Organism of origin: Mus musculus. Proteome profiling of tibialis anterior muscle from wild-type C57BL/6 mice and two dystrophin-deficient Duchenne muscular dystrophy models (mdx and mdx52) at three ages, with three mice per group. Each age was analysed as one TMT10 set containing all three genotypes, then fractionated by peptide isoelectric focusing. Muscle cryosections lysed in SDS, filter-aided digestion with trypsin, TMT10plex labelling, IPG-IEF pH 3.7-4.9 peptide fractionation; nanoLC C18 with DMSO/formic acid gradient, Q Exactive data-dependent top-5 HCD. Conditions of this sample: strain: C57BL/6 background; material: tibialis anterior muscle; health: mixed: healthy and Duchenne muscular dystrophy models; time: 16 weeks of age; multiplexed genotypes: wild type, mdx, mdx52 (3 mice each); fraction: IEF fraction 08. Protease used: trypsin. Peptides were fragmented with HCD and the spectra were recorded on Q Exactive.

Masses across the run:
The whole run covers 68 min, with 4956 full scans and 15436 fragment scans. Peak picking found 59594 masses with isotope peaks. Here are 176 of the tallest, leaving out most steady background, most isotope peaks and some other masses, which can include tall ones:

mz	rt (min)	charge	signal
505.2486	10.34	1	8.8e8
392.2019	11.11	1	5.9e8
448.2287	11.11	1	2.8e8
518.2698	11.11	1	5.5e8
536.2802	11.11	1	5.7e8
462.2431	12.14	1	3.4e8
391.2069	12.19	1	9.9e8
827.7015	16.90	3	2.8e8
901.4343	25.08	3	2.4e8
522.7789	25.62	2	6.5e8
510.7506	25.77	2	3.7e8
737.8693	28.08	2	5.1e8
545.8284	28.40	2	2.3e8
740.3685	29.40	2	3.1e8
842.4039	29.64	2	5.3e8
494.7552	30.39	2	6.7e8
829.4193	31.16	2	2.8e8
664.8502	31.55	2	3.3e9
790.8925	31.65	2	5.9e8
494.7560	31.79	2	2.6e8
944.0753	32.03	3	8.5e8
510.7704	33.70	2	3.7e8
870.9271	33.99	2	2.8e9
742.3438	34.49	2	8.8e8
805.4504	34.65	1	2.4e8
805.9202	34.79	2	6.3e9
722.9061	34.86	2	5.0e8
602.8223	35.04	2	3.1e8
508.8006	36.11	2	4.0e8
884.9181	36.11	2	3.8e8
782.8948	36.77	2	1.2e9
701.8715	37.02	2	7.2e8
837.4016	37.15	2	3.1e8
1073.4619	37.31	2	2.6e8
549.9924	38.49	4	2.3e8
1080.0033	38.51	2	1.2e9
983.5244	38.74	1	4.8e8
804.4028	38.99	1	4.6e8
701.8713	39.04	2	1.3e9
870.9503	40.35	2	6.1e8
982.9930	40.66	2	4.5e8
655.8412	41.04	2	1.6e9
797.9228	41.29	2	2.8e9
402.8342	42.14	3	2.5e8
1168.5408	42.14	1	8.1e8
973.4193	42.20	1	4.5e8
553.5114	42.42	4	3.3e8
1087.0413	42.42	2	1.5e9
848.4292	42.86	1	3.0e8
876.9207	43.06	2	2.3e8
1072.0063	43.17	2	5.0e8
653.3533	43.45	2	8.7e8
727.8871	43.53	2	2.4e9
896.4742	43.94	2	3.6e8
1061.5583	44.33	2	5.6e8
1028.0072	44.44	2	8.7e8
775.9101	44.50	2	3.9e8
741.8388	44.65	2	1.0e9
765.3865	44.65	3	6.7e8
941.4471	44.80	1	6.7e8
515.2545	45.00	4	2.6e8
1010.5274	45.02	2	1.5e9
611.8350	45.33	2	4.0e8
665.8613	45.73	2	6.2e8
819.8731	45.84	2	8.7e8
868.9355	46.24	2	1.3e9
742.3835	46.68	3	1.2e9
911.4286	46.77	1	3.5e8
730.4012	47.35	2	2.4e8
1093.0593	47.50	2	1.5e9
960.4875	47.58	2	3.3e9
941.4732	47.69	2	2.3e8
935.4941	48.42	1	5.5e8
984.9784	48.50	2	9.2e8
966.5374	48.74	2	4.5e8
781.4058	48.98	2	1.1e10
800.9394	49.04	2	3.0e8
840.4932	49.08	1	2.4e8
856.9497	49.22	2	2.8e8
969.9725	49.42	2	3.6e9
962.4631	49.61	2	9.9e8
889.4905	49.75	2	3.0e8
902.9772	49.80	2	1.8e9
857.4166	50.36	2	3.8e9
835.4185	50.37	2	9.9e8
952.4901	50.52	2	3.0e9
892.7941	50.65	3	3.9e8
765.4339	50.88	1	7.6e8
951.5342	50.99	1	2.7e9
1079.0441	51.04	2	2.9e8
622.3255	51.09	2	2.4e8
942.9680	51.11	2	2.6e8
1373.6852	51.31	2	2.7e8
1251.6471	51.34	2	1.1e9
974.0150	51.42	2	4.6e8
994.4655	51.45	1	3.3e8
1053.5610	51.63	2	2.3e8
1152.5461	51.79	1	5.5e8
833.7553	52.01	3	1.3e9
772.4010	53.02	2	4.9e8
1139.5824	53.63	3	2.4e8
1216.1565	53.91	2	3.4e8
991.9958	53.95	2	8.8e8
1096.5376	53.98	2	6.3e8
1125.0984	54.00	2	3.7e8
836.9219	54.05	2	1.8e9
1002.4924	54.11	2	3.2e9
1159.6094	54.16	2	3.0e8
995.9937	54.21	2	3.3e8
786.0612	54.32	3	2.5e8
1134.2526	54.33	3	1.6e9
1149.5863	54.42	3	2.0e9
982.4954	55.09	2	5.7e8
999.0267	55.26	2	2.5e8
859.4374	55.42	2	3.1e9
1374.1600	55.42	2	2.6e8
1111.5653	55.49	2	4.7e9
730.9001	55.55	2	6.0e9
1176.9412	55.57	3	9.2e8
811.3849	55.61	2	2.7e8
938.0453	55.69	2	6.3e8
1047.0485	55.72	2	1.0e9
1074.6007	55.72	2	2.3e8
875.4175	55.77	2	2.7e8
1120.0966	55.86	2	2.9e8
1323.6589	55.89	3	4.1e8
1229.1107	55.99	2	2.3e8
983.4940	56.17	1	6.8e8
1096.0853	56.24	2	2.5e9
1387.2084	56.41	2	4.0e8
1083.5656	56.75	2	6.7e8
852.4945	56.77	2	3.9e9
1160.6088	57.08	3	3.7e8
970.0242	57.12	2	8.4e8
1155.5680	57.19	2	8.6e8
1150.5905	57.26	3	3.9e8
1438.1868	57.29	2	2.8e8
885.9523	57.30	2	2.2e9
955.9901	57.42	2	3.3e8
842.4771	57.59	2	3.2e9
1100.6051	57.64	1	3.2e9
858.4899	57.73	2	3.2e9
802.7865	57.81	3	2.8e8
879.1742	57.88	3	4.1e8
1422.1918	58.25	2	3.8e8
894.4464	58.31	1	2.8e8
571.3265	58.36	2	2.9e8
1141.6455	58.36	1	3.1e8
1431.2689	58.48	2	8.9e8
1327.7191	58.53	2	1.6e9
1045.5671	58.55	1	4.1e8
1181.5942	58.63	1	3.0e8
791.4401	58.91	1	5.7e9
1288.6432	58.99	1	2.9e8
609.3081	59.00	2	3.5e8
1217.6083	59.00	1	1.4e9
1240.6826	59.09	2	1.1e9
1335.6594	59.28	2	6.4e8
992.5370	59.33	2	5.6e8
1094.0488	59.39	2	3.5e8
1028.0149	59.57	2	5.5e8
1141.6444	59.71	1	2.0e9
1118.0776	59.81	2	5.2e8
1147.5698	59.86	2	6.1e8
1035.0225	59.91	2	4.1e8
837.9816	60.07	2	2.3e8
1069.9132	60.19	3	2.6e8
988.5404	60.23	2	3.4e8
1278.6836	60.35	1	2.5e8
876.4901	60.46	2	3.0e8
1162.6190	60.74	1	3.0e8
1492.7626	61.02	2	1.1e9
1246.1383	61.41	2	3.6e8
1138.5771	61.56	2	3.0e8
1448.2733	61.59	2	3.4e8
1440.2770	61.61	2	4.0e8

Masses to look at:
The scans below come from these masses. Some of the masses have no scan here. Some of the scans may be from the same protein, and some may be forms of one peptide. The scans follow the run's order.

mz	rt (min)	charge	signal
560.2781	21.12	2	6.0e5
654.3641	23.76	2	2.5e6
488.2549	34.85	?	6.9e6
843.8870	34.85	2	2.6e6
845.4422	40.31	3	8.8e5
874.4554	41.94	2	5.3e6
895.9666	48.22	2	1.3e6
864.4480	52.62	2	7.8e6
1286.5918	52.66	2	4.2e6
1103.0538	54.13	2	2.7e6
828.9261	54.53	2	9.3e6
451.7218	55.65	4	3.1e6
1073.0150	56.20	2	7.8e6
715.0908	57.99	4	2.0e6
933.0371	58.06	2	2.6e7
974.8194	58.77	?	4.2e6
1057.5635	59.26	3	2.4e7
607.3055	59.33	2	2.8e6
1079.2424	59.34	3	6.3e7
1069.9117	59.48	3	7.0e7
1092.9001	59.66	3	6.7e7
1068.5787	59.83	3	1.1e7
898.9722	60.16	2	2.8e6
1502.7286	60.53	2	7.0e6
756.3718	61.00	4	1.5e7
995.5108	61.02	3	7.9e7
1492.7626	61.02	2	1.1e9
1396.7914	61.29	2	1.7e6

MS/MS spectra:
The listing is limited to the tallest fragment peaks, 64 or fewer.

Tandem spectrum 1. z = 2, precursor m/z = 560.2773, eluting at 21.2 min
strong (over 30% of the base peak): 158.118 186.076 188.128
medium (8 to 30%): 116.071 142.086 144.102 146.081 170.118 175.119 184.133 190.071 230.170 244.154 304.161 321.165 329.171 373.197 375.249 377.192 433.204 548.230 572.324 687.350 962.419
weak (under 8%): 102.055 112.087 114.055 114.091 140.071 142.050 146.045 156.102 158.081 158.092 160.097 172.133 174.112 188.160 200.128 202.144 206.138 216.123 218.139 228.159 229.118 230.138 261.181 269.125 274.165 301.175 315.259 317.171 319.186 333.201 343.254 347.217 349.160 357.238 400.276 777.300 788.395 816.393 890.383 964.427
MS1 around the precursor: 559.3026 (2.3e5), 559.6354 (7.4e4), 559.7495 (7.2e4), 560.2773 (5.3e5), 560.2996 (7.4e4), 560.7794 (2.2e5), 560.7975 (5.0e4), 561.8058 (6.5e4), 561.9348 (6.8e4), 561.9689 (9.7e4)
Leading candidate: (+229.16)-LGGDDEER, probability 98%
Fragment matches:
- 175.119: y1
- 304.161: y2
- 230.170: tag ion
- 687.350: b5
- 433.204: y3
- 572.324: b4
- 548.230: y4
- 102.055: E immonium
- 816.393: b6
- 158.092: y1-NH3
- 315.259: a1
- 343.254: b1
- 112.087: R-NH3 immonium
- 777.300: y7
- 788.395: a6
- 400.276: b2

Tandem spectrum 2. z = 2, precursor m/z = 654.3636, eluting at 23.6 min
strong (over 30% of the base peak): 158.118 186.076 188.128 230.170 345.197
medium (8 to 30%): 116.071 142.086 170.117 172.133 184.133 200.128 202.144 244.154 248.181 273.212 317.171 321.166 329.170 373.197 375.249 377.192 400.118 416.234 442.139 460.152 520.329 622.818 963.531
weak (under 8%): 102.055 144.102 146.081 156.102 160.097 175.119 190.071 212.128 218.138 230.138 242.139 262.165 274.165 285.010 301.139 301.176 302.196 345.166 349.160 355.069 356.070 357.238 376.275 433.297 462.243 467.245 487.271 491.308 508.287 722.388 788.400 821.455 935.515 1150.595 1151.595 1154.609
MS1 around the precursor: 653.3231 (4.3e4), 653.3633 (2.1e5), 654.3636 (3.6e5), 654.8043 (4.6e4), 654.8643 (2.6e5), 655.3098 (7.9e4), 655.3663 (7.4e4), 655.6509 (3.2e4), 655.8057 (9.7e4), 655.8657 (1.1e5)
Leading candidate: (+229.16)-N(+0.98)AAVSDSGK(+229.16), probability 99%
Fragment matches:
- 345.197: b1
- 230.170: tag ion
- 963.531: y8
- 520.329: y3
- 416.234: b2
- 722.388: y5
- 788.400: b6
- 376.275: y1
- 487.271: b3
- 433.297: y2
- 821.455: y6

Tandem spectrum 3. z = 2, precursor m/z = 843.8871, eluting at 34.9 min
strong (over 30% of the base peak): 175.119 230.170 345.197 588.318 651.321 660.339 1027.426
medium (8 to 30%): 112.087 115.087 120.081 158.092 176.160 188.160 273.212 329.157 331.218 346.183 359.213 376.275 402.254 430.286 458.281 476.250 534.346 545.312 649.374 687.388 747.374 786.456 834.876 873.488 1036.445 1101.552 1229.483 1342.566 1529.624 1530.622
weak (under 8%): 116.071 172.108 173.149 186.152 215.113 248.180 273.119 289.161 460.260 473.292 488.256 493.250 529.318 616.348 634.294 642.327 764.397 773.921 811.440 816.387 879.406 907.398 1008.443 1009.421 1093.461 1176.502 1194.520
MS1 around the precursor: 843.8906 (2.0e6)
Leading candidate: (+229.16)-DLSDSC(+57.02)EGTFGGGR, probability 99%
Fragment matches:
- 345.197: b1
- 230.170: tag ion
- 660.339: b4
- 175.119: y1
- 1027.426: y10
- 651.321: y7
- 458.281: b2
- 158.092: y1-NH3
- 120.081: F immonium
- 545.312: b3
- 1342.566: y13
- 430.286: a2
- 747.374: b5
- 329.157: y4-NH3
- 1036.445: b7
- 346.183: y4
- 1229.483: y12
- 834.876: prec-H2O^2
- 112.087: R-NH3 immonium
- 879.406: a6
- 907.398: b6
- 1093.461: b8
- 215.113: y2-NH3
- 1009.421: y10-H2O
- 1176.502: b9-H2O
- 493.250: y5
- 642.327: b4-H2O
- 634.294: y7-NH3
- 289.161: y3
- 1194.520: b9

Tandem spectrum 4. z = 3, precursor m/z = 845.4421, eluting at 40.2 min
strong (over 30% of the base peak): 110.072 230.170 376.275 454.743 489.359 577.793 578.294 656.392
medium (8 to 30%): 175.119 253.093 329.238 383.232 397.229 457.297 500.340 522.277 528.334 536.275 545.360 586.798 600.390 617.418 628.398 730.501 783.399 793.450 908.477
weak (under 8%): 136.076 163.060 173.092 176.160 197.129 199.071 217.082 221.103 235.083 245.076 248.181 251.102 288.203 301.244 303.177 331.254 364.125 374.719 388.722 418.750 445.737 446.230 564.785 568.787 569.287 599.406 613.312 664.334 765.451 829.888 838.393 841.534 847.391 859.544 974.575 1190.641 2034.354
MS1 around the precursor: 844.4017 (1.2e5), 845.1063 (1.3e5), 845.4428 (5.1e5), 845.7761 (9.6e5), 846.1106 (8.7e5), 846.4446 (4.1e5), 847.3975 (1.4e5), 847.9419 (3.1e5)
Leading candidate: (+229.16)-VQAQHDYTATDTDELQLK(+229.16), probability 99%
Fragment matches:
- 454.743: b6^2
- 656.392: b4
- 376.275: y1
- 110.072: H immonium
- 230.170: tag ion
- 489.359: y2
- 578.294: b8-H2O^2 iso1
- 577.793: b8-H2O^2
- 528.334: b3
- 617.418: y3
- 253.093: internal HD
- 457.297: b2
- 908.477: b6
- 730.501: y4
- 397.229: b5^2
- 600.390: y3-NH3
- 329.238: b1
- 536.275: b7^2
- 628.398: a4
- 500.340: a3
- 586.798: b8^2
- 793.450: b5
- 446.230: b6-NH3^2
- 859.544: y5
- 613.312: b9-H2O^2
- 217.082: internal TD
- 136.076: Y immonium
- 301.244: a1
- 445.737: b6-H2O^2
- 838.393: b13^2
- 245.076: internal DE
- 841.534: y5-H2O
- 1190.641: y8
- 173.092: internal TA
- 974.575: y6
- 199.071: internal TD-H2O
- 599.406: y3-H2O
- 765.451: a5

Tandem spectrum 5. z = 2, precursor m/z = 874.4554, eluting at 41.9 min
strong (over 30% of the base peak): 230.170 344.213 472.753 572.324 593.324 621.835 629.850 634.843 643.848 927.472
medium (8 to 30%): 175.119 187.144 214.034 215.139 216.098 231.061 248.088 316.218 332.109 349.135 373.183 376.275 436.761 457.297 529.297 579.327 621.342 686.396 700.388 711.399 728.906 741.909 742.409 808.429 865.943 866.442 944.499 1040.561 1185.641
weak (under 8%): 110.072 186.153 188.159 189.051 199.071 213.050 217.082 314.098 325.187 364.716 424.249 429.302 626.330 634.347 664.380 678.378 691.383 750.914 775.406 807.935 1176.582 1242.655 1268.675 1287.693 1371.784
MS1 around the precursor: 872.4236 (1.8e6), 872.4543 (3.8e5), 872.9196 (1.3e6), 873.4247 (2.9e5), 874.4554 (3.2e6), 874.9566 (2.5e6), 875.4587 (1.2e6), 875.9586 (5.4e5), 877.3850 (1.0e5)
Leading candidate: (+229.16)-NIDRTDLQTITND, probability 99%
Fragment matches:
- 472.753: b6^2
- 572.324: b3
- 593.324: b8^2
- 634.843: b9-H2O^2
- 230.170: tag ion
- 643.848: b9^2
- 927.472: b6-NH3
- 344.213: b1
- 944.499: b6
- 216.098: internal TN
- 866.442: prec-NH3^2 iso1
- 248.088: y2
- 457.297: b2
- 187.144: internal TI-CO
- 865.943: prec-NH3^2
- 332.109: y3-NH3
- 742.409: b11-H2O^2 iso1
- 231.061: y2-NH3
- 700.388: b10^2
- 741.909: b11-H2O^2
- 316.218: a1
- 349.135: y3
- 215.139: internal TI
- 1185.641: b8
- 529.297: b7^2
- 373.183: internal DRT
- 1040.561: b7-NH3
- 711.399: b4-NH3
- 429.302: a2
- 691.383: b10-H2O^2
- 217.082: internal TD
- 807.935: b12^2
- 1268.675: b9-H2O
- 750.914: b11^2
- 199.071: internal TD-H2O
- 1176.582: y10

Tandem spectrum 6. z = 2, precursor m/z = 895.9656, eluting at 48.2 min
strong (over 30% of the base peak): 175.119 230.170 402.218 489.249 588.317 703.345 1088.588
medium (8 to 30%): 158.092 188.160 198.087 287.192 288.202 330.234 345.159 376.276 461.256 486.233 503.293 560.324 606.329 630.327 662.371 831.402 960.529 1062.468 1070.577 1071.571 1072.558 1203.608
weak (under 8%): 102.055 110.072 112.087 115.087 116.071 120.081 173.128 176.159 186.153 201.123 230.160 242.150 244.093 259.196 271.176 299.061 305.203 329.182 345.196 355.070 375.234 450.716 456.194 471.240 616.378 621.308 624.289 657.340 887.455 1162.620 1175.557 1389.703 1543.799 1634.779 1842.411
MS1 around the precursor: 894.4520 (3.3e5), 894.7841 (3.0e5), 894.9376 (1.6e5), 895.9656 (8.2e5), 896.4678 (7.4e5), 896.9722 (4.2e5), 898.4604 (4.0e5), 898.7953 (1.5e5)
Leading candidate: (+229.16)-GDSVDQC(+57.02)ALIQSIR, probability 99%
Fragment matches:
- 703.345: b5
- 402.218: b2
- 1088.588: y9
- 230.170: tag ion
- 175.119: y1
- 489.249: b3
- 588.317: b4
- 560.324: a4
- 831.402: b6
- 1203.608: y10
- 960.529: y8
- 461.256: a3
- 288.202: y2
- 503.293: y4
- 1070.577: y9-H2O
- 287.192: b1
- 158.092: y1-NH3
- 345.159: internal C(+57.02)AL
- 1062.468: b8
- 1389.703: y12
- 887.455: prec-NH3^2
- 112.087: R-NH3 immonium
- 173.128: internal SI-CO
- 375.234: y3
- 616.378: y5
- 1175.557: b9
- 244.093: internal DQ
- 242.150: internal IQ
- 271.176: y2-NH3
- 259.196: a1
- 201.123: internal SI
- 329.182: internal IQS
- 471.240: b3-H2O

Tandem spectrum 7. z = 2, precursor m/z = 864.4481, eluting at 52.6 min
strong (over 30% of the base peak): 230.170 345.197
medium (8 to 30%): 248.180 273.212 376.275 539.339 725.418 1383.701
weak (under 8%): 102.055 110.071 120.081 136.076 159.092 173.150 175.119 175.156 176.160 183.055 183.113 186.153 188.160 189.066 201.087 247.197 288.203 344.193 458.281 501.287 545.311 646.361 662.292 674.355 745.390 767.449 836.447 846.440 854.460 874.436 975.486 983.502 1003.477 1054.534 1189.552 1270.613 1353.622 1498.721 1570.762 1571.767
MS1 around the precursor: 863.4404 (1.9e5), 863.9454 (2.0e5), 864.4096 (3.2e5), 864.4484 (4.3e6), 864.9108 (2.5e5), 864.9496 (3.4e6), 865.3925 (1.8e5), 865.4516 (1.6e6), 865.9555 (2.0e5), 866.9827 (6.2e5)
Leading candidate: (+229.16)-N(+0.98)ISEAEEWYK(+229.16), probability 99%
Fragment matches:
- 345.197: b1
- 230.170: tag ion
- 376.275: y1
- 539.339: y2
- 1383.701: y9
- 725.418: y3
- 458.281: b2
- 1003.477: b7
- 674.355: b4
- 854.460: y4
- 874.436: b6
- 646.361: a4
- 745.390: b5
- 1270.613: y8
- 159.092: W immonium
- 983.502: y5
- 1054.534: y6
- 545.311: b3
- 1189.552: b8
- 136.076: Y immonium
- 201.087: internal EA
- 846.440: a6
- 975.486: a7
- 836.447: y4-H2O
- 102.055: E immonium

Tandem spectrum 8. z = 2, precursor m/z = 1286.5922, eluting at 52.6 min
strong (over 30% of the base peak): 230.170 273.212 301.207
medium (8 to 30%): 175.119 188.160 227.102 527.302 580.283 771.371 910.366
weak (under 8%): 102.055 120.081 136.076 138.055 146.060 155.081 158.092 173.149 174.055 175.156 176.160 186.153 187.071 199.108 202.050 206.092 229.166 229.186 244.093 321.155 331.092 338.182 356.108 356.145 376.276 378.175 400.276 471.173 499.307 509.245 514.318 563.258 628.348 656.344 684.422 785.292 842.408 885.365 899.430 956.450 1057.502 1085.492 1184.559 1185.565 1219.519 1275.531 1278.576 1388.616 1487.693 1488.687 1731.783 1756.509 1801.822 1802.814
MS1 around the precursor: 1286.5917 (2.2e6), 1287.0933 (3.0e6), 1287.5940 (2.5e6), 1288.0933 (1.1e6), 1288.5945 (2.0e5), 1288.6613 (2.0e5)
Leading candidate: (+229.16)-APEEDAGGEVLGGSFW(+31.99)EAGNYR, probability 85%
Fragment matches:
- 230.170: tag ion
- 301.207: b1
- 273.212: a1
- 771.371: b5
- 910.366: y7-NH3
- 580.283: y5
- 175.119: y1
- 227.102: internal PE
- 527.302: b3
- 471.173: internal PEED
- 199.108: internal PE-CO
- 136.076: Y immonium
- 1275.531: y11
- 356.145: internal PEE
- 1085.492: b9
- 656.344: b4
- 1388.616: y12
- 120.081: F immonium
- 1185.565: b10 iso1
- 499.307: a3
- 338.182: y2
- 842.408: b6
- 321.155: y2-NH3
- 1184.559: b10
- 158.092: y1-NH3
- 628.348: a4
- 1801.822: y17
- 956.450: b8
- 899.430: b7
- 187.071: internal DA
- 1488.687: y13 iso1
- 1057.502: a9
- 509.245: y4
- 244.093: internal DAG
- 563.258: y5-NH3
- 102.055: E immonium
- 1487.693: y13

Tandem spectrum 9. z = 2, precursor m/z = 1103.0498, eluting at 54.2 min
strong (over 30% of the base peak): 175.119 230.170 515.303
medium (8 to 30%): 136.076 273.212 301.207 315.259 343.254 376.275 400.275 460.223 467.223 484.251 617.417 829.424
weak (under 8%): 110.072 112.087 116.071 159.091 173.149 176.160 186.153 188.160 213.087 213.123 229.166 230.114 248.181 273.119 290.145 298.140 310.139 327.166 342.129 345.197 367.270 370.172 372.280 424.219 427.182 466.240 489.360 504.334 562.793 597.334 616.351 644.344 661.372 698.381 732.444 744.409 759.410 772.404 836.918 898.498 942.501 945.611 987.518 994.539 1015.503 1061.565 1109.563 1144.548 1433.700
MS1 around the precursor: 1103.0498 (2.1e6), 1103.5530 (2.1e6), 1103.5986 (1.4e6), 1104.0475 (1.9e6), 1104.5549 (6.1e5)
Leading candidate: (+229.16)-AVDEQGWEYSITIPPDR, probability 99%
Fragment matches:
- 230.170: tag ion
- 175.119: y1
- 515.303: b3
- 484.251: y4
- 301.207: b1
- 273.212: a1
- 467.223: y4-NH3
- 400.275: b2
- 136.076: Y immonium
- 829.424: b6
- 466.240: y4-H2O
- 772.404: b5
- 644.344: b4
- 159.091: W immonium
- 1144.548: b8
- 1015.503: b7
- 372.280: a2
- 1061.565: y9
- 698.381: y6
- 213.087: internal PD
- 310.139: internal PPD
- 744.409: a5
- 597.334: y5
- 112.087: R-NH3 immonium
- 616.351: a4
- 370.172: y3-NH3
- 898.498: y8
- 1433.700: y12
- 273.119: y2-NH3
- 290.145: y2

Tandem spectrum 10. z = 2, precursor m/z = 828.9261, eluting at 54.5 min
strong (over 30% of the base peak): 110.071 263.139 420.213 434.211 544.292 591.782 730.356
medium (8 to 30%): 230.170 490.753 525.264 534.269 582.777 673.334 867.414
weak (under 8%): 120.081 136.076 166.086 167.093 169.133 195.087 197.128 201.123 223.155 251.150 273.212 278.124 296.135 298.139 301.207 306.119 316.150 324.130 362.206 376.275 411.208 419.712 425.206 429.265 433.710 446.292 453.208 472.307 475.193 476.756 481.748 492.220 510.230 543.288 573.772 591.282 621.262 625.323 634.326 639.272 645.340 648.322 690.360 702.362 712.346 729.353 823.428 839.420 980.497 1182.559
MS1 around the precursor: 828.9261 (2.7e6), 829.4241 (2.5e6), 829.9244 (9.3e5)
Leading candidate: (+229.16)-AQDEGHLSDIVPF, probability 99%
Fragment matches:
- 434.211: b6^2
- 591.782: b9^2
- 110.071: H immonium
- 263.139: y2
- 730.356: b5
- 544.292: b3
- 582.777: b9-H2O^2
- 490.753: b7^2
- 673.334: b4
- 867.414: b6
- 534.269: b8^2
- 525.264: b8-H2O^2
- 230.170: tag ion
- 167.093: internal GH-CO
- 301.207: b1
- 839.420: a6
- 324.130: internal EGH
- 429.265: b2
- 316.150: internal LSD
- 1182.559: b9
- 453.208: internal HLSD
- 251.150: internal HL
- 425.206: b6-H2O^2
- 298.139: internal LSD-H2O
- 195.087: internal GH
- 645.340: a4
- 201.123: internal LS
- 197.128: internal VP
- 648.322: b10^2
- 273.212: a1
- 481.748: b7-H2O^2
- 120.081: F immonium
- 306.119: internal EGH-H2O
- 169.133: internal VP-CO
- 223.155: internal HL-CO
- 712.346: b5-H2O
- 166.086: y1
- 362.206: y3
- 980.497: b7
- 702.362: a5

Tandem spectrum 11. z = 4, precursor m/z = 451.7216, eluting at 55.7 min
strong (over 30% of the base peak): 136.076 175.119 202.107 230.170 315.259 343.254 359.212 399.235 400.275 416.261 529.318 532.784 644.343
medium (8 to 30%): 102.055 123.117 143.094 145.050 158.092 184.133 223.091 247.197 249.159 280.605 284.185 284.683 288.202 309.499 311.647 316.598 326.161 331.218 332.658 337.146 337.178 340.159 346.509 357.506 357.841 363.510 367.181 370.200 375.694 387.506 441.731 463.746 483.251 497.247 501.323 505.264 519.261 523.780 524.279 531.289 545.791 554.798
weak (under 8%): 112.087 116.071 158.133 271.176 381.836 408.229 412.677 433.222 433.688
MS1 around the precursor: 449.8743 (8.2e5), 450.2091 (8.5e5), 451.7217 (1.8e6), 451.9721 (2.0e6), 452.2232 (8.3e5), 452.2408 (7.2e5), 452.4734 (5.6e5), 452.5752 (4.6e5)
Leading candidate: (+229.16)-IGEDYISDLDQLR + a calcium ion in place of two protons (+37.947 Da) (site open), probability 90%
Fragment matches:
- 230.170: tag ion
- 136.076: Y immonium
- 400.275: b2
- 175.119: y1
- 343.254: b1
- 529.318: b3
- 399.235: y3-NH3
- 644.343: b4
- 315.259: a1
- 416.261: y3
- 158.092: y1-NH3
- 102.055: E immonium
- 288.202: y2
- 501.323: a3
- 531.289: y4
- 112.087: R-NH3 immonium
- 433.688: y7-H2O^2
- 271.176: y2-NH3

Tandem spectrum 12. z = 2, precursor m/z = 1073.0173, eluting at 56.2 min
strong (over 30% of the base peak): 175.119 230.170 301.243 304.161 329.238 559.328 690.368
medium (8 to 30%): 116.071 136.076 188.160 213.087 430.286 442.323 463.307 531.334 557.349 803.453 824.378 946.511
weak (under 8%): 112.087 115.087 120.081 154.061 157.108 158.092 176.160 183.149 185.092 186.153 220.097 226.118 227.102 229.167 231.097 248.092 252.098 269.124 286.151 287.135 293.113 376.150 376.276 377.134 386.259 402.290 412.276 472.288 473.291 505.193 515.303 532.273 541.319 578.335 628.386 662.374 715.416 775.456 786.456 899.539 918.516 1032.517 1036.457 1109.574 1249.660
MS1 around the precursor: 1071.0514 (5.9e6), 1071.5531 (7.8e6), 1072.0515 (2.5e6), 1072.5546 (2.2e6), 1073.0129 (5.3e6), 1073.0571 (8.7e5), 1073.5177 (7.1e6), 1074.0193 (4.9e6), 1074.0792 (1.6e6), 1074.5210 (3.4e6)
Leading candidate: (+229.16)-VTEMLE(+14.02)YPDYELDER, probability 90%
Fragment matches:
- 230.170: tag ion
- 304.161: y2
- 175.119: y1
- 329.238: b1
- 559.328: b3
- 301.243: a1
- 690.368: b4
- 803.453: b5
- 946.511: b6
- 824.378: y6
- 430.286: b2
- 213.087: internal PD
- 531.334: a3
- 136.076: Y immonium
- 287.135: y2-NH3
- 158.092: y1-NH3
- 1036.457: y8
- 532.273: y4
- 286.151: y2-H2O
- 662.374: a4
- 1109.574: b7
- 376.150: internal YPD
- 505.193: internal PDYE
- 293.113: internal YE
- 775.456: a5
- 541.319: b3-H2O
- 112.087: R-NH3 immonium
- 412.276: b2-H2O
- 157.108: y1-H2O
- 918.516: a6
- 185.092: internal PD-CO
- 402.290: a2
- 231.097: internal TE

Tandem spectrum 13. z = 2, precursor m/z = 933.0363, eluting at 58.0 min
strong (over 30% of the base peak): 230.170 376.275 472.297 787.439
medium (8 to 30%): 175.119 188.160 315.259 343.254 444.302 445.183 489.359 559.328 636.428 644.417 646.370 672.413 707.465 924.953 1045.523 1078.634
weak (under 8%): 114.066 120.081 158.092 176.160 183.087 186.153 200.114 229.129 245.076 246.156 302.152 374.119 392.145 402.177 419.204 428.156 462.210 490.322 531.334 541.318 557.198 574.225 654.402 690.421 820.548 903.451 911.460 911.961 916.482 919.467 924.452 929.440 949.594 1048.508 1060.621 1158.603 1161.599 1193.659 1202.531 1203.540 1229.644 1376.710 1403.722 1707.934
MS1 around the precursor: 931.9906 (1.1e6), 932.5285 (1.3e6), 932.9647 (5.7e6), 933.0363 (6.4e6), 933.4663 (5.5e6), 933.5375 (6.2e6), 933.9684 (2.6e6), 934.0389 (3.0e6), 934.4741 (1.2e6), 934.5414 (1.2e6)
Leading candidate: (+229.16)-IESLN(+0.98)EEIAFLK(+229.16), probability 99%
Fragment matches:
- 230.170: tag ion
- 376.275: y1
- 787.439: b5
- 472.297: b2
- 343.254: b1
- 559.328: b3
- 315.259: a1
- 489.359: y2
- 636.428: y3
- 1078.634: y7
- 707.465: y4
- 672.413: b4
- 444.302: a2
- 644.417: a4
- 1045.523: b7
- 820.548: y5
- 1193.659: y8
- 541.318: b3-H2O
- 531.334: a3
- 916.482: b6
- 120.081: F immonium
- 654.402: b4-H2O
- 949.594: y6
- 1229.644: b9
- 1158.603: b8
- 245.076: internal N(+0.98)E
- 374.119: internal N(+0.98)EE
- 1060.621: y7-H2O
- 1376.710: b10

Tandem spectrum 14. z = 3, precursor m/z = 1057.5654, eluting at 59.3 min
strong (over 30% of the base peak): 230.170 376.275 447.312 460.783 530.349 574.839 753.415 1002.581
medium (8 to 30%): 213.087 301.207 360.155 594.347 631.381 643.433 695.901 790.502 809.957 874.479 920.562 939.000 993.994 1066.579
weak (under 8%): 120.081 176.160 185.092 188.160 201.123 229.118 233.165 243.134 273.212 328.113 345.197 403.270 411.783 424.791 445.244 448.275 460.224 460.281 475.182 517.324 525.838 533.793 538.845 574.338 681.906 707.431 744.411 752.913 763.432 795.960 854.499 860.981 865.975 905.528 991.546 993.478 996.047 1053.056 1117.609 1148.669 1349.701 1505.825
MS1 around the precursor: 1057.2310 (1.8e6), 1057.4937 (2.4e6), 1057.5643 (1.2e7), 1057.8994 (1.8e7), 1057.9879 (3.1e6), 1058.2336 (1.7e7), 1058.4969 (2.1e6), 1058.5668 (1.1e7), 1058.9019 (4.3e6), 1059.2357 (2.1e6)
Leading candidate: (+229.16)-AFK(+229.16)DIDIEDLEELDPDFIM(+15.99)AK(+229.16), probability 99%
Fragment matches:
- 574.839: b6^2
- 753.415: b9^2
- 460.783: b4^2
- 530.349: y3-CH4SO
- 230.170: tag ion
- 1002.581: y7-CH4SO
- 447.312: y2
- 376.275: y1
- 213.087: internal DP
- 874.479: b11^2
- 695.901: b8^2
- 643.433: y4-CH4SO
- 790.502: y5-CH4SO
- 809.957: b10^2
- 939.000: b12^2
- 360.155: internal PDF
- 594.347: y3
- 631.381: b7^2
- 301.207: b1
- 920.562: b4
- 1066.579: y7
- 1148.669: b6
- 273.212: a1
- 854.499: y5
- 1053.056: b14^2
- 328.113: internal DPD
- 517.324: b5^2
- 120.081: F immonium
- 905.528: y6-CH4SO
- 185.092: internal DP-CO
- 707.431: y4
- 1117.609: y8-CH4SO
- 403.270: b3^2
- 448.275: b2
- 229.118: internal DI
- 744.411: b9-H2O^2
- 243.134: internal IE
- 533.793: y7^2
- 201.123: internal DI-CO
- 475.182: internal DPDF
- 1505.825: b9

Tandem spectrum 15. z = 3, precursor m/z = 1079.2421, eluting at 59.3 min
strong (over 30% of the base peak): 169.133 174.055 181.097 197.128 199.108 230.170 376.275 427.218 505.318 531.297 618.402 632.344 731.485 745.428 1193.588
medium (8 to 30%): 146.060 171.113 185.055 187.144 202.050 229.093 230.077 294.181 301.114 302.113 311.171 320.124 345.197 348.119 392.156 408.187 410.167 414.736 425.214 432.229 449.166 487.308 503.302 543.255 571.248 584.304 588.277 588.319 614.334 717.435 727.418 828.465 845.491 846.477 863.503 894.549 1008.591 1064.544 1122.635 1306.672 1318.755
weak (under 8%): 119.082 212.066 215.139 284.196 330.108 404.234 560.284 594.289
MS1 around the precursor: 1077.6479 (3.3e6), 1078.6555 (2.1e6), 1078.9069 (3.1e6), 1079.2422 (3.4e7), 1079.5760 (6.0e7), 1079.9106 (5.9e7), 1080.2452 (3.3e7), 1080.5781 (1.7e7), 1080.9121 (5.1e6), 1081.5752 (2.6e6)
Leading candidate: (+229.16)-DSVTITW(+31.99)EIPTIDGGAPVNNYIIEK(+229.16), probability 90%
Fragment matches:
- 618.402: y3
- 505.318: y2
- 181.097: internal PT-H2O
- 376.275: y1
- 632.344: b4
- 731.485: y4
- 745.428: b5
- 169.133: internal PV-CO
- 199.108: internal PT
- 1193.588: b8
- 427.218: internal PTID
- 531.297: b3
- 230.170: tag ion
- 197.128: internal PV
- 846.477: b6
- 311.171: internal PVN
- 449.166: internal TW(+31.99)E
- 171.113: internal PT-CO
- 614.334: b4-H2O
- 392.156: internal NNY
- 320.124: internal TW(+31.99)
- 1306.672: b9
- 727.418: b5-H2O
- 432.229: b2
- 230.077: internal DGG
- 894.549: y5
- 348.119: internal W(+31.99)E
- 1318.755: y9
- 301.114: internal DGGA
- 1122.635: y7
- 345.197: b1
- 828.465: b6-H2O
- 425.214: internal PVNN
- 588.277: internal PVNNY
- 229.093: internal NN
- 503.302: a3
- 1064.544: b7
- 487.308: y2-H2O
- 1008.591: y6
- 302.113: internal TW(+31.99)-H2O
- 187.144: internal TI-CO
- 717.435: a5
- 404.234: a2
- 215.139: internal TI
- 330.108: internal W(+31.99)E-H2O

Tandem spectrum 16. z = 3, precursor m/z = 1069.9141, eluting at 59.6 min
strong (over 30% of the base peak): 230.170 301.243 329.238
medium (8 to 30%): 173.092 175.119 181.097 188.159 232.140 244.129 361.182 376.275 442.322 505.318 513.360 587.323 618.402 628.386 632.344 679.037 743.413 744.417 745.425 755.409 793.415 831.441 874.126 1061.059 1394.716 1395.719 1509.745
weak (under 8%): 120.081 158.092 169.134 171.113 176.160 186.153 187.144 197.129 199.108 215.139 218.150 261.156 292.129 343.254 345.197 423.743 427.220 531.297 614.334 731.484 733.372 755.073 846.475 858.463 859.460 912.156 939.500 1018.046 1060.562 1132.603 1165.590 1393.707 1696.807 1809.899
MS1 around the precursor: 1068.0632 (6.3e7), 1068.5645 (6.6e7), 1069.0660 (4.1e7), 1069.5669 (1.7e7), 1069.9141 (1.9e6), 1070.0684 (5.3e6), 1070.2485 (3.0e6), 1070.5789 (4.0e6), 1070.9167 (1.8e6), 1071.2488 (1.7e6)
Leading candidate: (+229.16)-DSVTITW(+3.99)EIPTIDGGAPVNNYIIEK(+229.16), probability 40%
Fragment matches:
- 230.170: tag ion
- 745.425: b5
- 376.275: y1
- 618.402: y3
- 505.318: y2
- 632.344: b4
- 743.413: y12-H2O^2
- 731.484: y4
- 531.297: b3
- 846.475: b6
- 1165.590: b8
- 614.334: b4-H2O
- 345.197: b1

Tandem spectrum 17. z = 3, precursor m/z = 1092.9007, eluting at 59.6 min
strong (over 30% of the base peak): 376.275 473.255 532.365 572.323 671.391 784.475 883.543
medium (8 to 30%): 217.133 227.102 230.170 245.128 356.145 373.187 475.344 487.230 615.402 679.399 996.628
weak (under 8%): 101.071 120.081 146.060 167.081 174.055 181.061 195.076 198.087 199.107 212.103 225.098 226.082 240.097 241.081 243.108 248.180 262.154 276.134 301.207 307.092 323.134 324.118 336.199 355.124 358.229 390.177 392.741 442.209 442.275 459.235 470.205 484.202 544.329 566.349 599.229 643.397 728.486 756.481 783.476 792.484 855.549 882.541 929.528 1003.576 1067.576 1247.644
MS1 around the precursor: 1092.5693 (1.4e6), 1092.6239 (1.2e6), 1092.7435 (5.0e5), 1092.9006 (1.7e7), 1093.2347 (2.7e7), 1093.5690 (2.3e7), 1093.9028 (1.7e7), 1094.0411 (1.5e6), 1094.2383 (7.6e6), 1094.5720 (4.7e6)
Leading candidate: (+229.16)-AGDVVLVIPFQNPEEQDEGW(+31.99)LM(+15.99)GVK(+229.16), probability 85%
Fragment matches:
- 376.275: y1
- 671.391: b5
- 784.475: b6
- 883.543: b7
- 473.255: b3
- 532.365: y3
- 572.323: b4
- 217.133: internal PF-CO
- 230.170: tag ion
- 996.628: b8
- 615.402: y4-CH4SO
- 245.128: internal PF
- 373.187: internal PFQ
- 227.102: internal PE
- 475.344: y2
- 487.230: internal PFQN
- 356.145: internal PEE
- 679.399: y4
- 120.081: F immonium
- 199.107: internal PE-CO
- 728.486: y5-CH4SO
- 756.481: a6
- 243.108: internal QN
- 1003.576: y7-CH4SO
- 643.397: a5
- 855.549: a7
- 276.134: internal FQ
- 484.202: internal PEEQ
- 101.071: Q immonium
- 792.484: y5
- 599.229: internal PEEQD
- 1067.576: y7
- 301.207: b1
- 212.103: internal NP
- 544.329: a4
- 1247.644: y9-CH4SO
- 358.229: b2
- 390.177: internal FQN

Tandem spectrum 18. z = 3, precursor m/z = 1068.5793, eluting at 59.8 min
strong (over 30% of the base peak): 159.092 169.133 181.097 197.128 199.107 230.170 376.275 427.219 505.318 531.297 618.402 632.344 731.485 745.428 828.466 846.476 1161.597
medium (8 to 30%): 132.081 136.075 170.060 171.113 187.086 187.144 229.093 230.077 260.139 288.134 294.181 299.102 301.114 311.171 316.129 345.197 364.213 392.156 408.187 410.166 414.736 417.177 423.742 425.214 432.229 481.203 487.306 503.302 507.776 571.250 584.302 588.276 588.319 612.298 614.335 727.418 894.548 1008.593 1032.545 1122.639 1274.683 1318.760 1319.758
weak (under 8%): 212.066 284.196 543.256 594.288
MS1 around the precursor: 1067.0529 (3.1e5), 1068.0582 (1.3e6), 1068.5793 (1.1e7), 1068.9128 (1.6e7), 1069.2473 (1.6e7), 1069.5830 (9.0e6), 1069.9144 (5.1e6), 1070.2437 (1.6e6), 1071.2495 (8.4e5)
Against scan 15, the neutral mass is about 31.99 Da lighter. Recurring here: that scan's y1, y2, y3, y4, y5, y6, y7 and y9. Moved by the same mass: that scan's b8 to 1161.597, b9 to 1274.683.
Leading candidate: (+229.16)-DSVTITWEIPTIDGGAPVNNYIIEK(+229.16), probability 99%
Fragment matches:
- 618.402: y3
- 159.092: W immonium
- 376.275: y1
- 505.318: y2
- 181.097: internal PT-H2O
- 632.344: b4
- 846.476: b6
- 731.485: y4
- 745.428: b5
- 828.466: b6-H2O
- 169.133: internal PV-CO
- 230.170: tag ion
- 199.107: internal PT
- 427.219: internal PTID
- 1161.597: b8
- 531.297: b3
- 197.128: internal PV
- 614.335: b4-H2O
- 392.156: internal NNY
- 311.171: internal PVN
- 171.113: internal PT-CO
- 288.134: internal TW
- 727.418: b5-H2O
- 894.548: y5
- 432.229: b2
- 301.114: internal DGGA
- 230.077: internal DGG
- 1319.758: y9 iso1
- 316.129: internal WE
- 1318.760: y9
- 229.093: internal NN
- 1274.683: b9
- 417.177: internal TWE
- 345.197: b1
- 588.276: internal PVNNY
- 260.139: internal TW-CO
- 503.302: a3
- 425.214: internal PVNN
- 1008.593: y6
- 1122.639: y7
- 487.306: y2-H2O
- 136.075: Y immonium

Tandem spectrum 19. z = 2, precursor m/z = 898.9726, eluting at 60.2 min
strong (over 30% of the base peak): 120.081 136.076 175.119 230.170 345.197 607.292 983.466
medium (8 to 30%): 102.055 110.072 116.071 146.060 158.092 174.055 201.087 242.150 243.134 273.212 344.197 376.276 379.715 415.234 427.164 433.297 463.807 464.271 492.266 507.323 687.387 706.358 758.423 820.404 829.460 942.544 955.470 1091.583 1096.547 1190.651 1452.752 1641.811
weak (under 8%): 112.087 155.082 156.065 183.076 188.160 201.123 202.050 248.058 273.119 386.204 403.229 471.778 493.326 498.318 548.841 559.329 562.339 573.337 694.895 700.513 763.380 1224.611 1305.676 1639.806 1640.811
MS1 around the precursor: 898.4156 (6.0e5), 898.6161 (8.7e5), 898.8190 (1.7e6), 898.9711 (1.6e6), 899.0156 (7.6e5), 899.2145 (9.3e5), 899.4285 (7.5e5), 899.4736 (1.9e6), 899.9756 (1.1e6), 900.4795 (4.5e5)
Leading candidate: (+229.16)-DFN(+0.98)VGGYIQAVLDR, probability 99%
Fragment matches:
- 607.292: b3
- 175.119: y1
- 230.170: tag ion
- 345.197: b1
- 136.076: Y immonium
- 983.466: b7
- 120.081: F immonium
- 1190.651: y11
- 820.404: b6
- 464.271: a2
- 1091.583: y10
- 158.092: y1-NH3
- 1452.752: y13
- 1096.547: b8
- 492.266: b2
- 242.150: internal IQ
- 706.358: b4
- 955.470: a7
- 763.380: b5
- 273.119: y2-NH3
- 1224.611: b9
- 403.229: y3
- 573.337: y5
- 112.087: R-NH3 immonium
- 1305.676: y12
- 386.204: y3-NH3

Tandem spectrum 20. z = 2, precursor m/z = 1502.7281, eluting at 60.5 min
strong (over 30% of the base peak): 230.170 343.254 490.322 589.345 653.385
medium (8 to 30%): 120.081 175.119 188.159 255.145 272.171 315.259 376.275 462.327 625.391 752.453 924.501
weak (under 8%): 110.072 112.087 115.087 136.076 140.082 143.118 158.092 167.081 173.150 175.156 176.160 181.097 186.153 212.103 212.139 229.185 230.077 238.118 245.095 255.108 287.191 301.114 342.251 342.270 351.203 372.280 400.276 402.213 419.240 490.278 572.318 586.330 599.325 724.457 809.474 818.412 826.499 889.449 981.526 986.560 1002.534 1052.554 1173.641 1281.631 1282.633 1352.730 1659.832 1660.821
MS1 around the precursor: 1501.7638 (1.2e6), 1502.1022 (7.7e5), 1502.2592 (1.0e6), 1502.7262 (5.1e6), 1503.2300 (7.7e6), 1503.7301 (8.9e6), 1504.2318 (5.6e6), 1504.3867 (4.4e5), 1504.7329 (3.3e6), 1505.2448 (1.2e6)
Leading candidate: (+229.16)-LFYVGDGANDFC(+57.02)PM(+15.99)GLLAGGDVAFPR, probability 99%
Fragment matches:
- 230.170: tag ion
- 343.254: b1
- 490.322: b2
- 589.345: y5
- 653.385: b3
- 315.259: a1
- 625.391: a3
- 255.145: y2-NH3
- 175.119: y1
- 462.327: a2
- 924.501: b6
- 272.171: y2
- 120.081: F immonium
- 752.453: b4
- 136.076: Y immonium
- 158.092: y1-NH3
- 889.449: y9
- 402.213: y3-NH3
- 419.240: y3
- 490.278: y4
- 818.412: y8
- 724.457: a4
- 809.474: b5
- 1352.730: y14-CH4SO
- 112.087: R-NH3 immonium
- 1002.534: y10
- 245.095: internal PM(+15.99)
- 981.526: b7
- 1052.554: b8
- 599.325: internal PM(+15.99)GLLA
- 301.114: internal AND
- 1281.631: b10
- 230.077: internal ND
- 572.318: y5-NH3
- 1659.832: y16-CH4SO

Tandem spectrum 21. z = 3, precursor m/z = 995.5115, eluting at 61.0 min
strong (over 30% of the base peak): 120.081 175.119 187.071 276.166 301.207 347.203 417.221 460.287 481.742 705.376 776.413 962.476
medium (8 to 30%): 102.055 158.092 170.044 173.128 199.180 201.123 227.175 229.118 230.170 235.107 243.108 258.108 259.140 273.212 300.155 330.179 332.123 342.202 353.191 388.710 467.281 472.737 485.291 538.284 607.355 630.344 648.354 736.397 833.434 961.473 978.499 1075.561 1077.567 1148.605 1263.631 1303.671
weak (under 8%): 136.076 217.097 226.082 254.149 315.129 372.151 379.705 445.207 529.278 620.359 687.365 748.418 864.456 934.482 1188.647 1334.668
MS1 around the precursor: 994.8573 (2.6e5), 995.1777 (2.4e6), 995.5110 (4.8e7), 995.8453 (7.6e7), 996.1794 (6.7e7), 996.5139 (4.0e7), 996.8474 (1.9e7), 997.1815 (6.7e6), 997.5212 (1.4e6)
Leading candidate: (+229.16)-APSYGAGELLDFSLADAVNQEFLATR, probability 99%
Fragment matches:
- 962.476: b8
- 347.203: y3
- 187.071: internal GE
- 776.413: b6
- 120.081: F immonium
- 175.119: y1
- 276.166: y2
- 705.376: b5
- 301.207: b1
- 460.287: y4
- 607.355: y5
- 833.434: b7
- 648.354: b4
- 1075.561: b9
- 485.291: b3
- 342.202: internal LLD
- 230.170: tag ion
- 235.107: internal FS
- 978.499: y8
- 300.155: internal GEL
- 258.108: internal QE
- 173.128: internal SL-CO
- 1077.567: y9
- 201.123: internal SL
- 273.212: a1
- 199.180: internal LL-CO
- 102.055: E immonium
- 467.281: b3-H2O
- 736.397: y6
- 227.175: internal LL
- 158.092: y1-NH3
- 330.179: y3-NH3
- 229.118: internal LD
- 243.108: internal NQ
- 630.344: b4-H2O
- 259.140: y2-NH3
- 1303.671: b11
- 961.473: y8-NH3
- 1148.605: y10
- 1263.631: y11
- 864.456: y7
- 620.359: a4
- 748.418: a6
- 136.076: Y immonium
- 372.151: internal NQE
- 1188.647: b10
- 934.482: a8
- 1334.668: y12
- 217.097: internal FS-H2O
- 687.365: b5-H2O
- 315.129: internal GAGE

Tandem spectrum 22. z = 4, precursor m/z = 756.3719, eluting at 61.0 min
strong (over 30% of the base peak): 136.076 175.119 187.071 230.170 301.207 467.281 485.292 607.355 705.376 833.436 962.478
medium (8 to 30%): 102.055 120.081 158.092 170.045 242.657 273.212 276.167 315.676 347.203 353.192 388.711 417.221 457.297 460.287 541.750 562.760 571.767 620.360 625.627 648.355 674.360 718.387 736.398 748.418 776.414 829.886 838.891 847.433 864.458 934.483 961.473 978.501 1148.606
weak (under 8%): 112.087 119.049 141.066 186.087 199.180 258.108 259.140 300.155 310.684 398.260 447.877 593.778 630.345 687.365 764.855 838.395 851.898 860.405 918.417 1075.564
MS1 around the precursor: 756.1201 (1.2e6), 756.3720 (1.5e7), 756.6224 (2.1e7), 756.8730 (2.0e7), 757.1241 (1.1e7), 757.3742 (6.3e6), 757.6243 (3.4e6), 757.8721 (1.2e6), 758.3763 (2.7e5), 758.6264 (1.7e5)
Compared with scan 21, this peptide measures about 37.95 Da heavier. Recurring here: scan 21's y2, y3, y4, y5, y6, y7, y8 and y10.
Leading candidate: (+229.16)-APSYGAGELLDFSLADAVNQEFLATR, carrying a calcium ion in place of two protons (+37.947 Da) at an undetermined site, probability 90%
Fragment matches:
- 136.076: Y immonium
- 705.376: b5
- 485.292: b3
- 301.207: b1
- 962.478: b8
- 230.170: tag ion
- 467.281: b3-H2O
- 175.119: y1
- 607.355: y5
- 187.071: internal GE
- 833.436: b7
- 648.355: b4
- 776.414: b6
- 273.212: a1
- 620.360: a4
- 120.081: F immonium
- 102.055: E immonium
- 736.398: y6
- 978.501: y8
- 347.203: y3
- 748.418: a6
- 460.287: y4
- 934.483: a8
- 457.297: a3
- 718.387: y6-H2O
- 158.092: y1-NH3
- 864.458: y7
- 961.473: y8-NH3
- 1148.606: y10
- 276.167: y2
- 847.433: y7-NH3
- 630.345: b4-H2O
- 860.405: y15^2
- 258.108: internal QE
- 398.260: b2
- 186.087: internal GAG
- 259.140: y2-NH3
- 1075.564: b9
- 851.898: y15-NH3^2
- 300.155: internal GEL
- 112.087: R-NH3 immonium
- 687.365: b5-H2O

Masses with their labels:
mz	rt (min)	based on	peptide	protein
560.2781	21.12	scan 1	(+229.16)-LGGDDEER	Eif3a
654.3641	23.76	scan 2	(+229.16)-N(+0.98)AAVSDSGK(+229.16)	Ttn
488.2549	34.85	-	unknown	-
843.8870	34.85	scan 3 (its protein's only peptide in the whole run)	(+229.16)-DLSDSC(+57.02)EGTFGGGR	Wnk2 (rests on one peptide)
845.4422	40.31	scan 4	(+229.16)-VQAQHDYTATDTDELQLK(+229.16)	Bin1
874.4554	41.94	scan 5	(+229.16)-NIDRTDLQTITND	Col6a3
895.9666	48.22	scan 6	(+229.16)-GDSVDQC(+57.02)ALIQSIR	Col6a3
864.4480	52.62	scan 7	(+229.16)-N(+0.98)ISEAEEWYK(+229.16)	Des
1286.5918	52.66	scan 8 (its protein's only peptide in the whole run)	(+229.16)-APEEDAGGEVLGGSFW(+31.99)EAGNYR	Pacsin3 (rests on one peptide)
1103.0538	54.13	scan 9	(+229.16)-AVDEQGWEYSITIPPDR	Dysf
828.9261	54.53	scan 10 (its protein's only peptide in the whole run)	(+229.16)-AQDEGHLSDIVPF	Hadhb (rests on one peptide)
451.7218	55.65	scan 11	(+229.16)-IGEDYISDLDQLR plus a calcium ion in place of two protons (+37.947 Da), site not determined	Pygm
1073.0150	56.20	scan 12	(+229.16)-VTEMLE(+14.02)YPDYELDER	Ttn
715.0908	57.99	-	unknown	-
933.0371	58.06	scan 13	(+229.16)-IESLN(+0.98)EEIAFLK(+229.16)	Des
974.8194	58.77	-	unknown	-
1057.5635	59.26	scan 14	(+229.16)-AFK(+229.16)DIDIEDLEELDPDFIM(+15.99)AK(+229.16)	Eif3a
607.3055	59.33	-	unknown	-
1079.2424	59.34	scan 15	(+229.16)-DSVTITW(+31.99)EIPTIDGGAPVNNYIIEK(+229.16)	Ttn
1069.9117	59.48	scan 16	(+229.16)-DSVTITW(+3.99)EIPTIDGGAPVNNYIIEK(+229.16) (only a guess)	Ttn, if the peptide is right
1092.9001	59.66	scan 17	(+229.16)-AGDVVLVIPFQNPEEQDEGW(+31.99)LM(+15.99)GVK(+229.16)	Bin1
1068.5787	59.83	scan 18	(+229.16)-DSVTITWEIPTIDGGAPVNNYIIEK(+229.16)	Ttn
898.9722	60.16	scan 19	(+229.16)-DFN(+0.98)VGGYIQAVLDR	Pygm
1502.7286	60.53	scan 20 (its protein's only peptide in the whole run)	(+229.16)-LFYVGDGANDFC(+57.02)PM(+15.99)GLLAGGDVAFPR	Phospho1 (rests on one peptide)
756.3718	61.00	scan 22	(+229.16)-APSYGAGELLDFSLADAVNQEFLATR + a calcium ion in place of two protons (+37.947 Da) (site open)	Des
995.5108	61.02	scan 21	(+229.16)-APSYGAGELLDFSLADAVNQEFLATR	Des
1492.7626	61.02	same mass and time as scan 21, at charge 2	(+229.16)-APSYGAGELLDFSLADAVNQEFLATR	Des
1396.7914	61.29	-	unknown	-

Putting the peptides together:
- Scans 1 and 14: 2 peptides of Eukaryotic translation initiation factor 3 subunit A (Eif3a, P23116). These scans cover residues 652-672 and 939-946 of its 1344 residues.
- Scans 2, 12, 15 and 18: 3 peptides of Titin (Ttn, A2ASS6). These scans cover residues 31341-31365, 31916-31930 and 34984-34992 of its 35213 residues. Scan 16 may belong here too.
- Scans 4 and 17: 2 peptides of Myc box-dependent-interacting protein 1 (Bin1, O08539). These scans cover residues 520-562 of its 588 residues.
- Scans 5 and 6: 2 peptides of Collagen alpha-3(VI) chain (Col6a3, E9PWQ3). These scans cover residues 1574-1586 and 2368-2381 of its 3284 residues.
- Scans 7, 13, 21 and 22: 3 peptides of Desmin (Des, P31001). These scans cover residues 79-104, 228-239 and 287-296 of its 469 residues.
- Scans 11 and 19: 2 peptides of Glycogen phosphorylase, muscle form (Pygm, Q9WUB3). These scans cover residues 257-270 and 508-520 of its 842 residues.